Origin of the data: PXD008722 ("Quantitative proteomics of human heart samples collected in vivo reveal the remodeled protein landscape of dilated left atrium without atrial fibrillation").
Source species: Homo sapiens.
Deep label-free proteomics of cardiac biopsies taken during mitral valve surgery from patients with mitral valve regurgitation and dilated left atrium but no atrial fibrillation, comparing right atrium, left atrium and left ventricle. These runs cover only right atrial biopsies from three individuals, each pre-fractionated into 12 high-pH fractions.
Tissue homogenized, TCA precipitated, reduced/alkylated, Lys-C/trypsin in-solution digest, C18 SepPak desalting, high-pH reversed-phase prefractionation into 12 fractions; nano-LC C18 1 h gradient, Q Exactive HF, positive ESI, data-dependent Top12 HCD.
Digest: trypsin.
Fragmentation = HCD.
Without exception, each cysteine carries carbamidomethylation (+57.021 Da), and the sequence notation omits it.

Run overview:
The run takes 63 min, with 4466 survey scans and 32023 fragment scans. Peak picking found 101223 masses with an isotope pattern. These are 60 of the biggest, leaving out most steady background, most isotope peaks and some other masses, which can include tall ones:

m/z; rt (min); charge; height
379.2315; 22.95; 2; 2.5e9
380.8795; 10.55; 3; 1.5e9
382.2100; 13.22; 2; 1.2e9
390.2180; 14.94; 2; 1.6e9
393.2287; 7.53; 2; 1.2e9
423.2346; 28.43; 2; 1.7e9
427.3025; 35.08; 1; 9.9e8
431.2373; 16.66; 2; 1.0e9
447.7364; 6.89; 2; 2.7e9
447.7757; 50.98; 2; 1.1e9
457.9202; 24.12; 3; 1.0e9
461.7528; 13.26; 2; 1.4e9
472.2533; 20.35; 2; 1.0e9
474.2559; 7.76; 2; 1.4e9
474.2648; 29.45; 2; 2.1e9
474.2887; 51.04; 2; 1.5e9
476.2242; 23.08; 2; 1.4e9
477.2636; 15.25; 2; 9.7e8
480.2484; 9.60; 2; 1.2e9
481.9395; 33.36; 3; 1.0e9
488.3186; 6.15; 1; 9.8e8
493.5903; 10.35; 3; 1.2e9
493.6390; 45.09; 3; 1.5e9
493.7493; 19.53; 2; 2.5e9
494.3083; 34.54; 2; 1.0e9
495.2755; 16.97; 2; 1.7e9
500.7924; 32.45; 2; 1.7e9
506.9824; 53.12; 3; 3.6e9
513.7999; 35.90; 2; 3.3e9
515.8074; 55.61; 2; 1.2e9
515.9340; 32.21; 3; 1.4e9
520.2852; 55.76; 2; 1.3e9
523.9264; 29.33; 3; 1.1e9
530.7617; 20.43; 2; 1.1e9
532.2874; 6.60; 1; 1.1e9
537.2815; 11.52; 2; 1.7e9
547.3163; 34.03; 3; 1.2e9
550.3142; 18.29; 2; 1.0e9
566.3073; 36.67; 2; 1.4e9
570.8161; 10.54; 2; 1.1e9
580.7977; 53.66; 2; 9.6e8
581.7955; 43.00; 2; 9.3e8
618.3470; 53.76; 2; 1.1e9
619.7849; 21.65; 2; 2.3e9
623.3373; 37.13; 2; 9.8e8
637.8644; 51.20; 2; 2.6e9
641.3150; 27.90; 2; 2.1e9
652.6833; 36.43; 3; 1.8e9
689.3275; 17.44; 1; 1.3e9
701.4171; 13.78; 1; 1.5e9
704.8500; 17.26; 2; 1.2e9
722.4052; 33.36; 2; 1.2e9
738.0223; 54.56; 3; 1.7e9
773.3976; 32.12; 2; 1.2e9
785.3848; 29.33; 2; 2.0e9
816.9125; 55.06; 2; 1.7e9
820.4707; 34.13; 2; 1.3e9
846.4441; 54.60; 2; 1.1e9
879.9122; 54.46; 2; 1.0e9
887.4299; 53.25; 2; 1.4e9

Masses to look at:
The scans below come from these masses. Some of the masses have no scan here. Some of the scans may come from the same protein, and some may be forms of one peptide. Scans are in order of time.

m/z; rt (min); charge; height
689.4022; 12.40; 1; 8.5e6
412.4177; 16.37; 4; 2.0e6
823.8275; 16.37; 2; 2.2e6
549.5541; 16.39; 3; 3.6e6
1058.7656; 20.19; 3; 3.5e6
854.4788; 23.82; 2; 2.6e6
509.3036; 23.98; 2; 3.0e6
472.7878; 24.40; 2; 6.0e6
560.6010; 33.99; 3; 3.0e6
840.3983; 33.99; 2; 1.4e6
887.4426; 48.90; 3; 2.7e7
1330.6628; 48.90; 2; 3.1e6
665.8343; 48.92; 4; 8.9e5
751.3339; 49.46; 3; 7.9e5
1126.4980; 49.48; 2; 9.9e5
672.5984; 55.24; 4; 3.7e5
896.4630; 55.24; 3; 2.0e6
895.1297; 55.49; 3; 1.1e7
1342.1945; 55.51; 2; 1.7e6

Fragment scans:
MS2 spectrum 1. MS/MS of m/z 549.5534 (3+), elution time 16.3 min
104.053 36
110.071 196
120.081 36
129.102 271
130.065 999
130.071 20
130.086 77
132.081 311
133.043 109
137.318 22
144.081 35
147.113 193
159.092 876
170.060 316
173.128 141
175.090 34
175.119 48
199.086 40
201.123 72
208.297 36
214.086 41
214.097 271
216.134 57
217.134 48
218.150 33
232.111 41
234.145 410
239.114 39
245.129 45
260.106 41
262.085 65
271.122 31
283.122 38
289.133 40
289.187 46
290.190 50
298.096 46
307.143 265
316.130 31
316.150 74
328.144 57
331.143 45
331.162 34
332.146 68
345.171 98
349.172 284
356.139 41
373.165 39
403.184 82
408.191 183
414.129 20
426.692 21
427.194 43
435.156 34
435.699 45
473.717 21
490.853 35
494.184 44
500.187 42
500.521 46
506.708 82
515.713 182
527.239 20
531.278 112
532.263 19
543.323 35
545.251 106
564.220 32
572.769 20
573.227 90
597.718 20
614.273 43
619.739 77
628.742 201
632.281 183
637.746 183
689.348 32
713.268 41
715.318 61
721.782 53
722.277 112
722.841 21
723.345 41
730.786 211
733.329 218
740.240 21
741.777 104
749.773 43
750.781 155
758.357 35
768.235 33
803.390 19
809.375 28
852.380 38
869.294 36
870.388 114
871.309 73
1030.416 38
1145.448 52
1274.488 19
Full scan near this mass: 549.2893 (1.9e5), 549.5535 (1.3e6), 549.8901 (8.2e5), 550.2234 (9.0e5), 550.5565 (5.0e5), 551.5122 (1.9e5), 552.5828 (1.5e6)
Interpretation: WWEDCHTSHTCK
How sure: 99%
Peak assignments: 159.092 = Imm-W, 129.102 = y1-H2O, 307.143 = y2, 733.329 = y6, 730.786 = y11++, 628.742 = y10-H2O++, 110.071 = Imm-H, 147.113 = y1, 632.281 = y5, 408.191 = y3, 637.746 = y10++, 515.713 = y8++, 870.388 = y7, 722.277 = y11-NH3++, 133.043 = Imm-C(cam), 545.251 = y4, 345.171 = a2, 573.227 = y9++, 506.708 = y8-H2O++, 130.086 = y1-NH3, 262.085 = internal TC, 715.318 = y6-H2O, 721.782 = y11-H2O++, 1145.448 = y9, 298.096 = internal CH, 435.699 = y7++, 614.273 = y5-H2O, 427.194 = internal TSHT, 289.133 = y2-H2O, 239.114 = internal HT, 373.165 = b2, 852.380 = y7-H2O, 1030.416 = y8, 564.220 = y9-H2O++, 316.130 = internal WE, 426.692 = y7-H2O++, 527.239 = y4-H2O, 1274.488 = y10

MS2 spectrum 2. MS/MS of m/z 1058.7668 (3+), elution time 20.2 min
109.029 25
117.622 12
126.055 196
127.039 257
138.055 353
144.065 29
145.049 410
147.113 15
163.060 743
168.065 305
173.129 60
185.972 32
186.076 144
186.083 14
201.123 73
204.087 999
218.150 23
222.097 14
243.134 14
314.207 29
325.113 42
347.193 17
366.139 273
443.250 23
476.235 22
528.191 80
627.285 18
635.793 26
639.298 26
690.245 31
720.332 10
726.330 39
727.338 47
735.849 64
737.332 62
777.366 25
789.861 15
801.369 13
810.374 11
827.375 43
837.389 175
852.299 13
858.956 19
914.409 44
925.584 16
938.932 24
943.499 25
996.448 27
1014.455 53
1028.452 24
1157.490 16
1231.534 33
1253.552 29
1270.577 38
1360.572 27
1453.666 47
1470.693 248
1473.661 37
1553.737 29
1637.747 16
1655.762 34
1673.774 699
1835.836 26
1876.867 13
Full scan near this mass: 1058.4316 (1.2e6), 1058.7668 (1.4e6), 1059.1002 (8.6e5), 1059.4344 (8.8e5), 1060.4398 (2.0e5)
Interpretation: TVLEN(HexNAc2Hex8)STSYEEAK picked at isotope +1
How sure: 90%
Peak assignments: 204.087 = oxonium HexNAc, 1673.774 = Y1, 138.055 = oxonium HexNAc fragment, 168.065 = oxonium HexNAc-2H2O, 366.139 = oxonium HexHexNAc, 1470.693 = Y0, 837.389 = Y1++, 186.076 = oxonium HexNAc-H2O, 528.191 = oxonium Hex2HexNAc, 201.123 = b2, 735.849 = Y0++, 173.129 = a2, 727.338 = y6 isotope, 914.409 = y8, 827.375 = y7, 726.330 = y6, 1270.577 = y11, 314.207 = b3, 144.065 = oxonium HexNAc fragment, 1253.552 = b11, 635.793 = y11++, 639.298 = y5, 938.932 = Y2++, 1028.452 = y9, 443.250 = b4, 218.150 = y2, 476.235 = y4, 627.285 = y11-NH3++, 347.193 = y3, 1157.490 = y10, 147.113 = y1, 243.134 = internal LE, 1876.867 = Y2

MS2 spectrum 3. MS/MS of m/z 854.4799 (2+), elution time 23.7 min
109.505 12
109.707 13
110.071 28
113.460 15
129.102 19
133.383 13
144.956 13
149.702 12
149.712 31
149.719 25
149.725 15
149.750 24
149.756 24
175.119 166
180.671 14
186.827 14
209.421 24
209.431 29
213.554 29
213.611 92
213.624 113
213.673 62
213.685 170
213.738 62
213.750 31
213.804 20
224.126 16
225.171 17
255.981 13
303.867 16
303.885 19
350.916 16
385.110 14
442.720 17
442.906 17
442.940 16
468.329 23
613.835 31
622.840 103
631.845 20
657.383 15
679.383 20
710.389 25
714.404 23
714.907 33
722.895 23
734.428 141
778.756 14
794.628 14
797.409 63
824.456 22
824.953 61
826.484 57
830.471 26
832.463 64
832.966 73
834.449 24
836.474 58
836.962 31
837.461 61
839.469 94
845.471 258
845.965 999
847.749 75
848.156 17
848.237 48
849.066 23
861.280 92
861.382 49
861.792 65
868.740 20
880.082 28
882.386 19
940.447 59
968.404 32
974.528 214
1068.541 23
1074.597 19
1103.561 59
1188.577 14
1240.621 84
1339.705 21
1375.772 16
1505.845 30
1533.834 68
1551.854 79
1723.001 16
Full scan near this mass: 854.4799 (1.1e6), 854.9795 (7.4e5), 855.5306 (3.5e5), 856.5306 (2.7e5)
Interpretation: RLVVHEGSPVTSISAR
How sure: 99%
Peak assignments: 845.965 = prec-NH3++, 845.471 = prec-H2O++, 974.528 = y10, 175.119 = y1, 734.428 = b6, 622.840 = b12-H2O++, 1240.621 = y12, 1551.854 = y15, 1533.834 = b15, 1103.561 = y11, 1505.845 = a15, 110.071 = Imm-H, 830.471 = y8, 468.329 = b4, 722.895 = b14-H2O++, 1339.705 = y13, 631.845 = b12++, 679.383 = b13-H2O++, 1074.597 = b10, 1375.772 = b13

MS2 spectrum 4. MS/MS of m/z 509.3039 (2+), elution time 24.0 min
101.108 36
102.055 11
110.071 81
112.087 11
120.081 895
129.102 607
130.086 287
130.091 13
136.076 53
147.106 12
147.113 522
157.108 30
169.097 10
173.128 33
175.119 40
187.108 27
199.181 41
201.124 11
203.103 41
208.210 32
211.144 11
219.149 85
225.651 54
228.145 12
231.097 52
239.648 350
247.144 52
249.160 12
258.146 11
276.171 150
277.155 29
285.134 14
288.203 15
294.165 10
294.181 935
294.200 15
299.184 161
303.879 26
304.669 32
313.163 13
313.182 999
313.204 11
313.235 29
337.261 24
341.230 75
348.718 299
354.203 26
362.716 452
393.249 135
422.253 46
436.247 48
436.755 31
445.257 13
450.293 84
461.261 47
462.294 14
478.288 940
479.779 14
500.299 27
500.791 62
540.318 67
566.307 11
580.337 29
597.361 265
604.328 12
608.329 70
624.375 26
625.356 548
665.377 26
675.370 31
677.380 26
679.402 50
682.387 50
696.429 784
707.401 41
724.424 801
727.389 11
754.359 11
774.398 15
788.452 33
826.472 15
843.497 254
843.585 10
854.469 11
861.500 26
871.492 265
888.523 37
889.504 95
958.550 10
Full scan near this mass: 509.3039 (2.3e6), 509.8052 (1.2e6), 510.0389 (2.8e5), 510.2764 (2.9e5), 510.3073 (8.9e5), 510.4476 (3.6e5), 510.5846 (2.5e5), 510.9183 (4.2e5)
Interpretation: RALHFVFK
How sure: 99%
Peak assignments: 313.182 = b5++, 478.288 = b4, 294.181 = y2, 120.081 = Imm-F, 724.424 = b6, 696.429 = a6, 129.102 = y1-H2O, 625.356 = b5, 147.113 = y1, 362.716 = b6++, 239.648 = b4++, 130.086 = y1-NH3, 871.492 = b7, 597.361 = a5, 843.497 = a7, 276.171 = y2-H2O, 393.249 = y3, 219.149 = internal FV-CO, 450.293 = a4, 110.071 = Imm-H, 341.230 = b3, 608.329 = b5-NH3, 540.318 = y4, 500.791 = prec-NH3++, 247.144 = internal FV, 436.247 = b7++, 461.261 = b4-NH3, 707.401 = b6-NH3, 101.108 = Imm-K, 304.669 = b5-NH3++, 313.235 = a3, 277.155 = y2-NH3, 500.299 = prec-H2O++, 861.500 = y7, 354.203 = b6-NH3++, 677.380 = y5, 285.134 = internal HF, 228.145 = b2, 112.087 = Imm-R-NH3, 854.469 = b7-NH3

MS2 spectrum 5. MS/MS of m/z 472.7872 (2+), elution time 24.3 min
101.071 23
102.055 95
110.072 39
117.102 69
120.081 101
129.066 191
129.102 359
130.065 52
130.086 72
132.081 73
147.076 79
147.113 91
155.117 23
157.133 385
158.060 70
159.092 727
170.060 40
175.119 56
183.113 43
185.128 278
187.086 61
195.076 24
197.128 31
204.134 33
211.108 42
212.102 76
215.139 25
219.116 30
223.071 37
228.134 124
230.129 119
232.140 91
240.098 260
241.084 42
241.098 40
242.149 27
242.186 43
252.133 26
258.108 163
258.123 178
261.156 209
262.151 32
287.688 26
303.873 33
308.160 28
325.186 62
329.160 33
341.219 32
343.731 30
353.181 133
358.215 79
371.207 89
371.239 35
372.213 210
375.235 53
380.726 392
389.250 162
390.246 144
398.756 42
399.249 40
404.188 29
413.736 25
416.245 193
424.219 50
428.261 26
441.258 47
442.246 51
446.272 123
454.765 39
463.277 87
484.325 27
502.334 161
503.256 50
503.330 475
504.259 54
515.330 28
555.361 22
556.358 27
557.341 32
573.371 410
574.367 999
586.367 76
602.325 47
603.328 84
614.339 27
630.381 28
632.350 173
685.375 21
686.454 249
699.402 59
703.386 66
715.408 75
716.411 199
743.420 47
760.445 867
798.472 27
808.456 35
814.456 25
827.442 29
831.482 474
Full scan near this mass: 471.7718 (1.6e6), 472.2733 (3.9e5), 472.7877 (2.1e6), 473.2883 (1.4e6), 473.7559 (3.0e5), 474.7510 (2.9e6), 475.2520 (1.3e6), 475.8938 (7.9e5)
Interpretation: IAWALSRK
How sure: 99%
Peak assignments: 574.367 = y5, 760.445 = y6, 159.092 = Imm-W, 503.330 = y4, 831.482 = y7, 380.726 = y6++, 157.133 = a2, 129.102 = y1-H2O, 185.128 = b2, 372.213 = y6-NH3++, 416.245 = y7++, 258.123 = internal AW, 390.246 = y3, 230.129 = internal AW-CO, 147.113 = y1, 371.207 = b3, 130.086 = y1-NH3, 442.246 = b4, 743.420 = y6-NH3, 329.160 = internal AWA, 557.341 = y5-NH3, 556.358 = y5-H2O, 428.261 = internal ALSR, 287.688 = y5++, 814.456 = y7-NH3
Likely interfering peptide: VQLVVGDGR (2+), giving 175.119 = y1, 228.134 = b2, 232.140 = y2, 341.219 = b3, 404.188 = y4, 503.256 = y5, 602.325 = y6, 715.408 = y7

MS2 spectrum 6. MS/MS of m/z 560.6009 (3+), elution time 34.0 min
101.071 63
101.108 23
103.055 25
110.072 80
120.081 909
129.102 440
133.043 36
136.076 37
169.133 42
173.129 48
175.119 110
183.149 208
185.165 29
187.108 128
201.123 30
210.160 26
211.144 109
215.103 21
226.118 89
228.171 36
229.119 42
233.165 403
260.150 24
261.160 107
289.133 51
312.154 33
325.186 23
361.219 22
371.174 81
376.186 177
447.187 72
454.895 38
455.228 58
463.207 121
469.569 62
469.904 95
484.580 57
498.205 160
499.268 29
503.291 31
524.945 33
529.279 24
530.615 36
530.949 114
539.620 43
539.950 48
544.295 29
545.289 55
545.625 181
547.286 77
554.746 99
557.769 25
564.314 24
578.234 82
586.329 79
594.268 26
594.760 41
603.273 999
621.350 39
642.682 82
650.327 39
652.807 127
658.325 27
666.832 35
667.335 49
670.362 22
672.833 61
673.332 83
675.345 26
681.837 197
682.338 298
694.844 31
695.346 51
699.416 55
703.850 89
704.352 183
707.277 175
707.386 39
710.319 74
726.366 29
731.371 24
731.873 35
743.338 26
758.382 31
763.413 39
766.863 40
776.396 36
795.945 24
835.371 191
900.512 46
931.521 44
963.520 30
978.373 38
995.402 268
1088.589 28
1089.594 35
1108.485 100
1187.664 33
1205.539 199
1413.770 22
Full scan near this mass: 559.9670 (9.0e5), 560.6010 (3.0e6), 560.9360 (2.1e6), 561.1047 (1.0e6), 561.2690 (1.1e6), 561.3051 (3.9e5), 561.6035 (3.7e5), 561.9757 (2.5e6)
Interpretation: FLDVPLCKEDCQR
How sure: 99%
Peak assignments: 603.273 = y9++, 120.081 = Imm-F, 233.165 = a2, 995.402 = y7, 183.149 = internal PL-CO, 1205.539 = y9, 835.371 = y6, 376.186 = b3, 707.277 = y5, 498.205 = y7++, 187.108 = internal DV-CO, 652.807 = y10++, 463.207 = y3, 175.119 = y1, 211.144 = internal PL, 261.160 = b2, 1108.485 = y8, 554.746 = y8++, 578.234 = y4, 371.174 = internal PLC, 710.319 = y11++, 101.071 = Imm-Q, 289.133 = internal CK, 229.119 = internal LD, 594.760 = y9-NH3++, 766.863 = y12++, 978.373 = y7-NH3, 133.043 = Imm-C(cam), 312.154 = internal DVP, 201.123 = internal LD-CO, 499.268 = internal PLCK, 743.338 = internal PLCKED, 594.268 = y9-H2O++, 101.108 = Imm-K, 215.103 = internal DV

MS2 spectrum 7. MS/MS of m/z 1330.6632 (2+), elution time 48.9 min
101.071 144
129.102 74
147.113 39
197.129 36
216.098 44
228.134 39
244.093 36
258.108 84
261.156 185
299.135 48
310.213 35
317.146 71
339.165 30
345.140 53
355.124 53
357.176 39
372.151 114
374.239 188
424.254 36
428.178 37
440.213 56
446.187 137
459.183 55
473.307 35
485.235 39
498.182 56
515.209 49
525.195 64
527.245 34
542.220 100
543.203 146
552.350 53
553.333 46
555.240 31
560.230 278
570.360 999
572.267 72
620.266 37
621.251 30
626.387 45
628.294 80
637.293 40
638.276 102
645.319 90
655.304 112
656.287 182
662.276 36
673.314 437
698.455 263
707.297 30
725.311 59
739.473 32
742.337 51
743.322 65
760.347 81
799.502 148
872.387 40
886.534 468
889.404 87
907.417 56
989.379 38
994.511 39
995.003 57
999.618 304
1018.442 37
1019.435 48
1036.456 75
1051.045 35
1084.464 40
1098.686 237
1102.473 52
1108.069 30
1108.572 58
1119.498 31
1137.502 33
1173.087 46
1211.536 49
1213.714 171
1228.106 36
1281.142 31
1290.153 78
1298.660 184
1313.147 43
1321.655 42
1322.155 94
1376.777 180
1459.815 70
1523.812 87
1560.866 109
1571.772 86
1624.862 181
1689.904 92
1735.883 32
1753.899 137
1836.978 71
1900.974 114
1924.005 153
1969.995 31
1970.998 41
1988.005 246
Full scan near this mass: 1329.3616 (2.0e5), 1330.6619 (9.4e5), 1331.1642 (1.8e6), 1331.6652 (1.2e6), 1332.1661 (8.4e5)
Interpretation: TSQENISFETM(ox)YDVLSTKPVLNK
How sure: 99%
Peak assignments: 570.360 = y5, 886.534 = y8, 673.314 = b6, 999.618 = y9, 560.230 = b5, 698.455 = y6, 1988.005 = y17, 1098.686 = y10, 374.239 = y3, 261.156 = y2, 1298.660 = prec-CH4SO++, 656.287 = b6-NH3, 1624.862 = y14, 1376.777 = y12, 1213.714 = y11, 1924.005 = y17-CH4SO, 799.502 = y7, 543.203 = b5-NH3, 101.071 = Imm-Q, 1753.899 = y15, 446.187 = b4, 372.151 = internal QEN, 1900.974 = y16, 655.304 = b6-H2O, 1560.866 = y14-CH4SO, 542.220 = b5-H2O, 1322.155 = prec-NH3++, 1689.904 = y15-CH4SO, 645.319 = a6, 1523.812 = y13, 889.404 = b8-H2O, 258.108 = internal QE, 760.347 = b7, 1036.456 = b9, 129.102 = y1-H2O, 1836.978 = y16-CH4SO, 317.146 = b3, 1459.815 = y13-CH4SO, 743.322 = b7-NH3, 1108.572 = y19++ isotope, 995.003 = y17++ isotope, 907.417 = b8, 459.183 = internal SQEN, 345.140 = internal SQE, 742.337 = b7-H2O, 299.135 = b3-H2O, 1019.435 = b9-NH3, 553.333 = y5-NH3, 216.098 = internal SQ, 1321.655 = prec-H2O++, 1970.998 = y17-H2O isotope, 228.134 = internal NI, 357.176 = internal ENI, 994.511 = y17++, 147.113 = y1, 485.235 = internal QENI, 428.178 = b4-H2O, 1018.442 = b9-H2O, 1228.106 = y21-NH3++, 197.129 = internal PV, 244.093 = internal EN, 424.254 = internal PVLN, 310.213 = internal PVL, 1051.045 = y18++, 473.307 = y4, 1137.502 = b10, 1735.883 = y15-H2O, 1119.498 = b10-H2O, 1969.995 = y17-H2O, 1108.069 = y19++, 339.165 = internal ENI-H2O

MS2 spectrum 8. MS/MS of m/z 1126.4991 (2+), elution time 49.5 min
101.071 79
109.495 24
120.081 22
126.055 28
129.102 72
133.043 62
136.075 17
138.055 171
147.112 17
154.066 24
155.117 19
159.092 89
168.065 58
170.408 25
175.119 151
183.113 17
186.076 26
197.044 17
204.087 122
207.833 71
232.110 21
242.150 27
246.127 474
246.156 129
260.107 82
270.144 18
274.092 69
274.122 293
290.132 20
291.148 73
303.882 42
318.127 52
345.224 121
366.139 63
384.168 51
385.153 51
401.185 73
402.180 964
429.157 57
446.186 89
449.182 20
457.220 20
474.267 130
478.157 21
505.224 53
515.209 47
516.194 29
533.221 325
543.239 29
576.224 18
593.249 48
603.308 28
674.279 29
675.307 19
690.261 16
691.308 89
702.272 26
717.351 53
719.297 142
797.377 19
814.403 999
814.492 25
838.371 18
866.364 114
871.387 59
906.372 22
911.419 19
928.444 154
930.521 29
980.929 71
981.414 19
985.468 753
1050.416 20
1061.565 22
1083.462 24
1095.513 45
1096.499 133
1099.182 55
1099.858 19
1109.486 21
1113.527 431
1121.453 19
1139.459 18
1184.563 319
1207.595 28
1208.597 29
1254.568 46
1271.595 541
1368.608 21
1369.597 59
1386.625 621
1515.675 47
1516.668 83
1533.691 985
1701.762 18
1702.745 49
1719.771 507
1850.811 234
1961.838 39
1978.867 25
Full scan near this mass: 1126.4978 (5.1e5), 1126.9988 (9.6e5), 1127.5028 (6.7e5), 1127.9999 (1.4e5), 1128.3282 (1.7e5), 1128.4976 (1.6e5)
Interpretation: CIQMWFDSAQGNPNEEVAR
How sure: 99%
Peak assignments: 814.403 = y7, 1533.691 = y14, 402.180 = b3, 985.468 = y9, 1386.625 = y13, 1271.595 = y12, 1719.771 = y15, 246.127 = a2, 1113.527 = y10, 533.221 = b4, 1184.563 = y11, 274.122 = b2, 1850.811 = y16, 928.444 = y8, 175.119 = y1, 719.297 = b5, 1096.499 = y10-NH3, 474.267 = y4, 246.156 = y2, 345.224 = y3, 866.364 = b6, 691.308 = a5, 446.186 = internal QMW, 159.092 = Imm-W, 1516.668 = y14-NH3, 260.107 = internal QM, 101.071 = Imm-Q, 980.929 = y17-H2O++, 133.043 = a1, 1369.597 = y13-NH3, 505.224 = a4, 717.351 = y6, 318.127 = internal MW, 384.168 = b3-H2O, 385.153 = b3-NH3, 1702.745 = y15-NH3, 593.249 = internal QMWF, 1515.675 = y14-H2O, 515.209 = b4-H2O, 1254.568 = y12-NH3, 1095.513 = y10-H2O, 1961.838 = y17-NH3, 516.194 = b4-NH3, 603.308 = y5, 242.150 = internal IQ, 702.272 = b5-NH3, 1978.867 = y17, 120.081 = Imm-F, 232.110 = internal QM-CO, 1368.608 = y13-H2O, 290.132 = internal MW-CO, 449.182 = internal WFD, 1050.416 = b8-H2O, 797.377 = y7-NH3, 1121.453 = b9-H2O, 911.419 = y8-NH3, 1139.459 = b9, 1701.762 = y15-H2O, 838.371 = a6

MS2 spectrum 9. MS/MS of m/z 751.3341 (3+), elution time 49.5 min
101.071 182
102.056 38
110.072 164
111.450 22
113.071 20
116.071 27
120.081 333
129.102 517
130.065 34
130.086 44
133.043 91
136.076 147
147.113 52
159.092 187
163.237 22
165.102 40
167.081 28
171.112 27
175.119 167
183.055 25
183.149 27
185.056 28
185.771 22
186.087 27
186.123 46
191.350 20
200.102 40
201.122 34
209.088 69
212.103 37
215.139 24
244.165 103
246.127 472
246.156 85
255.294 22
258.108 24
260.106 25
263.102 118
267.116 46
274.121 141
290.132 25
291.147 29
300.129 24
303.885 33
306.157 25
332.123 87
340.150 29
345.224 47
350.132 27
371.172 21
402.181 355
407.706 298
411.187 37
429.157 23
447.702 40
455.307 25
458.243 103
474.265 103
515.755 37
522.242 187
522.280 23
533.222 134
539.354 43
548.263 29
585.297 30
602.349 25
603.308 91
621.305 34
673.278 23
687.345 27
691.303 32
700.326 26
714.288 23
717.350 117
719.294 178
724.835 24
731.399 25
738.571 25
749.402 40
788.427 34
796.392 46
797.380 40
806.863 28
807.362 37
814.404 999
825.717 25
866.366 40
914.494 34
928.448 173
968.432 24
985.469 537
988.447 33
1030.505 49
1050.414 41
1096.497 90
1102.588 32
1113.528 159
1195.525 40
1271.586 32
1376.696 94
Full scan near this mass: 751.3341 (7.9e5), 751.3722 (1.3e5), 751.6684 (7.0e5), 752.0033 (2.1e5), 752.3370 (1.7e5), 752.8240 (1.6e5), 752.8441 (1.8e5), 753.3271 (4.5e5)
Same neutral mass as scan 8, at another charge and at about the same time. Recurring here: scan 8's y4, y5, y6, y7, y8, y9, y10 and y12.
Interpretation: CIQMWFDSAQGNPNEEVAR
How sure: 99%
Peak assignments: 814.404 = y7, 985.469 = y9, 246.127 = a2, 402.181 = b3, 120.081 = Imm-F, 407.706 = y7++, 159.092 = Imm-W, 101.071 = Imm-Q, 719.294 = b5, 928.448 = y8, 175.119 = y1, 1113.528 = y10, 274.121 = b2, 533.222 = b4, 263.102 = internal FD, 717.350 = y6, 474.265 = y4, 603.308 = y5, 133.043 = a1, 1096.497 = y10-NH3, 332.123 = internal FDS-H2O, 246.156 = y2, 345.224 = y3, 796.392 = y7-H2O, 1050.414 = b8-H2O, 866.366 = b6, 797.380 = y7-NH3, 200.102 = internal AQ, 102.056 = Imm-E, 212.103 = internal NP, 691.303 = a5, 1271.586 = y12, 585.297 = y5-H2O, 548.263 = y10-H2O++, 350.132 = internal FDS, 186.087 = internal QG, 171.112 = internal VA, 700.326 = y6-NH3, 260.106 = internal QM, 968.432 = y9-NH3, 300.129 = internal QGN

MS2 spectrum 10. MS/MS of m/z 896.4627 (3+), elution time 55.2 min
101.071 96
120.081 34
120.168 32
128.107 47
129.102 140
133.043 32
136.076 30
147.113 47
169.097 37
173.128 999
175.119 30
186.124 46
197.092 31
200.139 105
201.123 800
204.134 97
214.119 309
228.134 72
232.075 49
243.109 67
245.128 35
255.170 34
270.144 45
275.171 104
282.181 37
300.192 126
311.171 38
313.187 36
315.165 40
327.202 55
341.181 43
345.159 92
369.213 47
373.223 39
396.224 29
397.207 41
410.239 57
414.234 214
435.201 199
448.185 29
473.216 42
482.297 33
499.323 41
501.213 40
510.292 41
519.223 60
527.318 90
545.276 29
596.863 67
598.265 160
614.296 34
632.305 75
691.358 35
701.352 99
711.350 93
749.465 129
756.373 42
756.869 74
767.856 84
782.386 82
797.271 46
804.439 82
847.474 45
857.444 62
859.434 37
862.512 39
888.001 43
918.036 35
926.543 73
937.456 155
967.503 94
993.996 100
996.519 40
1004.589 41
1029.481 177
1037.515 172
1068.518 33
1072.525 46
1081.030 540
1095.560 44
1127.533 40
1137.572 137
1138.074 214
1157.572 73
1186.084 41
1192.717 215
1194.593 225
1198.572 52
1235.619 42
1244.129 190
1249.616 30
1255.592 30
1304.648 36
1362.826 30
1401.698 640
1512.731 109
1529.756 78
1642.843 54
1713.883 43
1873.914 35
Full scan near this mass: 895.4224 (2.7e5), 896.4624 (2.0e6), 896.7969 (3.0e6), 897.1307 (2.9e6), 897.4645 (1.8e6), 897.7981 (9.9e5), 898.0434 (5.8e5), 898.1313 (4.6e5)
Interpretation: TVVNISSLCALQPFKGW(kyn)ALYCAGK
How sure: 90%
Peak assignments: 173.128 = a2, 201.123 = b2, 1401.698 = y12, 1081.030 = y19++, 214.119 = internal VN, 1194.593 = y21++, 414.234 = b4, 1138.074 = y20++ isotope, 435.201 = y4, 1244.129 = y22++, 1029.481 = y9, 1037.515 = y18++, 598.265 = y5, 937.456 = y16++, 129.102 = y1-H2O, 1137.572 = y20++, 300.192 = b3, 1512.731 = y13-NH3, 200.139 = internal NI-CO, 275.171 = y3, 993.996 = y17++, 701.352 = y12++, 204.134 = y2, 101.071 = Imm-Q, 711.350 = y6, 345.159 = internal LCA, 527.318 = b5, 782.386 = y7, 1529.756 = y13, 756.869 = y13-NH3++, 1157.572 = y10, 228.134 = internal NI, 857.444 = y15++, 410.239 = internal ALQP, 327.202 = internal VNI, 1642.843 = y14, 232.075 = internal CA, 147.113 = y1, 186.124 = y2-H2O, 1072.525 = y19-NH3++, 1713.883 = y15, 1235.619 = y22-NH3++, 473.216 = internal CALQ, 1186.084 = y21-NH3++, 397.207 = b4-NH3, 499.323 = a5, 510.292 = b5-NH3, 315.165 = internal NIS, 373.223 = internal PFK, 282.181 = b3-H2O, 313.187 = internal VVN, 1304.648 = y11, 245.128 = internal PF, 691.358 = internal PFKGW(kyn)A, 1873.914 = y16, 120.081 = Imm-F, 133.043 = Imm-C(cam), 136.076 = Imm-Y, 396.224 = b4-H2O, 448.185 = internal SSLC

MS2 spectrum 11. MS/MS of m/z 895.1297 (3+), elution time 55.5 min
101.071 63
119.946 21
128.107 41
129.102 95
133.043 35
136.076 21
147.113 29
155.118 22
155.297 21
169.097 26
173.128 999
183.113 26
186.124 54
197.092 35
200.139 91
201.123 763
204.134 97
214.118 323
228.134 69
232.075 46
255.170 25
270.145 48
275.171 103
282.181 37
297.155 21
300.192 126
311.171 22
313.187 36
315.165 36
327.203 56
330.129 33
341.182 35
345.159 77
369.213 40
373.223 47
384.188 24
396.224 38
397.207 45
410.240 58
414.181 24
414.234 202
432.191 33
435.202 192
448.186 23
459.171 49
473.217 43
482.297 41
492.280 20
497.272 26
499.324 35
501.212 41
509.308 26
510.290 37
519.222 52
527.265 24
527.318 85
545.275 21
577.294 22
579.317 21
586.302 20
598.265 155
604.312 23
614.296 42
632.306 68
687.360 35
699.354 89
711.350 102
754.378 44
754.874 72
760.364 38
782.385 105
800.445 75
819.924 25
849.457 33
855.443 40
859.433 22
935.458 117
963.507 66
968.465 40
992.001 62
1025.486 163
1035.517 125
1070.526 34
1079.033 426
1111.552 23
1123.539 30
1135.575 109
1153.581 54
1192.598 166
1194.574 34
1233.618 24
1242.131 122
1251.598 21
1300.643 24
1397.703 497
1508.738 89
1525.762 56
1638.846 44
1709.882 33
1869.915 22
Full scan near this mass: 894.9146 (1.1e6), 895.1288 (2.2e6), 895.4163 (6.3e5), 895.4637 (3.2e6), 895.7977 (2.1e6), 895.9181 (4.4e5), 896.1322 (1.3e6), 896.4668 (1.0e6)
Compared with scan 10, this peptide measures about 4.00 Da lighter. The peaks in common include scan 10's b5, y1, y2, y3, y4, y5, y6 and y7. Shifted by that mass, divided by the ion's charge: that scan's y9 to 1025.486, y10 to 1153.581, y11 to 1300.643, y12 to 1397.703, y12++ to 699.354.
Interpretation: TVVNISSLCALQPFKGWALYCAGK
How sure: 99%
Peak assignments: 173.128 = a2, 201.123 = b2, 1397.703 = y12, 1079.033 = y19++, 214.118 = internal VN, 414.234 = b4, 435.202 = y4, 1192.598 = y21++, 1025.486 = y9, 598.265 = y5, 300.192 = b3, 1035.517 = y18++, 1242.131 = y22++, 935.458 = y16++, 1135.575 = y20++, 782.385 = y7, 275.171 = y3, 711.350 = y6, 204.134 = y2, 129.102 = y1-H2O, 200.139 = internal NI-CO, 699.354 = y12++, 1508.738 = y13-NH3, 527.318 = b5, 345.159 = internal LCA, 754.874 = y13-NH3++, 228.134 = internal NI, 101.071 = Imm-Q, 992.001 = y17++, 410.240 = internal ALQP, 327.203 = internal VNI, 1525.762 = y13, 1153.581 = y10, 186.124 = y2-H2O, 373.223 = internal PFK, 232.075 = internal CA, 397.207 = b4-NH3, 1638.846 = y14, 473.217 = internal CALQ, 968.465 = y8, 855.443 = y15++, 396.224 = b4-H2O, 282.181 = b3-H2O, 510.290 = b5-NH3, 313.187 = internal VVN, 315.165 = internal NIS, 133.043 = Imm-C(cam), 687.360 = internal PFKGWA, 499.324 = a5, 1070.526 = y19-NH3++, 1709.882 = y15, 849.457 = b16-H2O++, 432.191 = internal SLCA, 147.113 = y1, 183.113 = b2-H2O, 509.308 = b5-H2O, 819.924 = y14++, 1300.643 = y11, 1233.618 = y22-NH3++, 448.186 = internal SSLC, 577.294 = y10++, 1869.915 = y16, 297.155 = internal NIS-H2O, 136.076 = Imm-Y

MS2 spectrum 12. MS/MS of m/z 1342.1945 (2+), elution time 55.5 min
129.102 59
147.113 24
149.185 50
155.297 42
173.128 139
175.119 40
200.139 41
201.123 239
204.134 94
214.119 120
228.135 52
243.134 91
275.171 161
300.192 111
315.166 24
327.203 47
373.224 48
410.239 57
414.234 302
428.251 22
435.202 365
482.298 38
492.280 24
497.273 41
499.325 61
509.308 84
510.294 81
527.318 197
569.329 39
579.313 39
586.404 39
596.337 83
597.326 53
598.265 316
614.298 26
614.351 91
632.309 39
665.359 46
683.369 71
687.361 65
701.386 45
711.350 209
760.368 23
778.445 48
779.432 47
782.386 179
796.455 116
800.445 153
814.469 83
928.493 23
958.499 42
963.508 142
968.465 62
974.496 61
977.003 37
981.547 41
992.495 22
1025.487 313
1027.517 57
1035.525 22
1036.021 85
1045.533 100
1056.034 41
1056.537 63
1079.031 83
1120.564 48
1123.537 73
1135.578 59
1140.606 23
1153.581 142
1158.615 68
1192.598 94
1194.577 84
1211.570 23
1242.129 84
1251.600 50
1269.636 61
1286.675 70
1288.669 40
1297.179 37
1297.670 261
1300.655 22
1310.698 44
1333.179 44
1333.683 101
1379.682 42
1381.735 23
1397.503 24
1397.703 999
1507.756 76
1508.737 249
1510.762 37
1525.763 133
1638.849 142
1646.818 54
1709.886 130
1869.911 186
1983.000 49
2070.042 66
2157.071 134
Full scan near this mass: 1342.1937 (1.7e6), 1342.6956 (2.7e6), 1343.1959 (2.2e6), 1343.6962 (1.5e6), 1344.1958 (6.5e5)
Same neutral mass as scan 11, in a different charge state and at about the same time. The peaks in common include that scan's y14, y15, y16, y18++, y19++, y20++, y21++ and y22++.
Interpretation: TVVNISSLCALQPFKGWALYCAGK
How sure: 99%
Peak assignments: 1397.703 = y12, 435.202 = y4, 598.265 = y5, 1025.487 = y9, 414.234 = b4, 1508.737 = y13-NH3, 201.123 = b2, 711.350 = y6, 527.318 = b5, 1869.911 = y16, 782.386 = y7, 275.171 = y3, 1638.849 = y14, 1153.581 = y10, 173.128 = a2, 2157.071 = y19, 1525.763 = y13, 1709.886 = y15, 214.119 = internal VN, 796.455 = b8-H2O, 300.192 = b3, 1333.683 = prec-NH3++, 1045.533 = b10, 204.134 = y2, 1192.598 = y21++, 614.351 = b6, 1242.129 = y22++, 509.308 = b5-H2O, 596.337 = b6-H2O, 814.469 = b8, 1079.031 = y19++, 510.294 = b5-NH3, 683.369 = b7-H2O, 1286.675 = b12, 1158.615 = b11, 2070.042 = y18, 687.361 = internal PFKGWA, 968.465 = y8, 974.496 = b9, 499.325 = a5, 1135.578 = y20++, 129.102 = y1-H2O, 410.239 = internal ALQP, 1027.517 = b10-H2O, 597.326 = b6-NH3, 228.135 = internal NI, 1983.000 = y17, 373.224 = internal PFK, 327.203 = internal VNI, 701.386 = b7, 1333.179 = prec-H2O++, 200.139 = internal NI-CO, 315.166 = internal NIS, 147.113 = y1, 1140.606 = b11-H2O, 1035.525 = y18++, 1300.655 = y11

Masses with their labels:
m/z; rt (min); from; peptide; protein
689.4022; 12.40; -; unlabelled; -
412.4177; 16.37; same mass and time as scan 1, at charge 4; WWEDCHTSHTCK; FOLR2
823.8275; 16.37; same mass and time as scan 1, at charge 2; WWEDCHTSHTCK; FOLR2
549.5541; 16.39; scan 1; WWEDCHTSHTCK; FOLR2
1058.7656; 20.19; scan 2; TVLEN(HexNAc2Hex8)STSYEEAK picked at isotope +1; ASAH1
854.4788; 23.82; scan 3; RLVVHEGSPVTSISAR; WDR13
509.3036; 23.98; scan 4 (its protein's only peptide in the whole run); RALHFVFK; GLOD4 (rests on one peptide)
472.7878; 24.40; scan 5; IAWALSRK; GLO1
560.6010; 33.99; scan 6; FLDVPLCKEDCQR; FOLR2
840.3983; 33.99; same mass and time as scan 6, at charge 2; FLDVPLCKEDCQR; FOLR2
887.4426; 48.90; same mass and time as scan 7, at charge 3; TSQENISFETM(ox)YDVLSTKPVLNK; ASAH1
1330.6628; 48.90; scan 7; TSQENISFETM(ox)YDVLSTKPVLNK; ASAH1
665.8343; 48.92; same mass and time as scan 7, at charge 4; TSQENISFETM(ox)YDVLSTKPVLNK; ASAH1
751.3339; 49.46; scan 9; CIQMWFDSAQGNPNEEVAR; FOLR2
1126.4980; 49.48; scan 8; CIQMWFDSAQGNPNEEVAR; FOLR2
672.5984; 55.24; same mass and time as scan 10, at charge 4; TVVNISSLCALQPFKGW(kyn)ALYCAGK; SPR
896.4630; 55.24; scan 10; TVVNISSLCALQPFKGW(kyn)ALYCAGK; SPR
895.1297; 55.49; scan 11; TVVNISSLCALQPFKGWALYCAGK; SPR
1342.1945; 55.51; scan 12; TVVNISSLCALQPFKGWALYCAGK; SPR

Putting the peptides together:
- Scans 1, 6, 8 and 9: 3 peptides of Folate receptor beta (FOLR2, P14207). These scans cover residues 123-147 and 203-221 of its 255 residues.
- Scans 2 and 7: 2 peptides of Acid ceramidase (ASAH1, Q13510). These scans cover residues 255-267 and 344-366 of its 395 residues.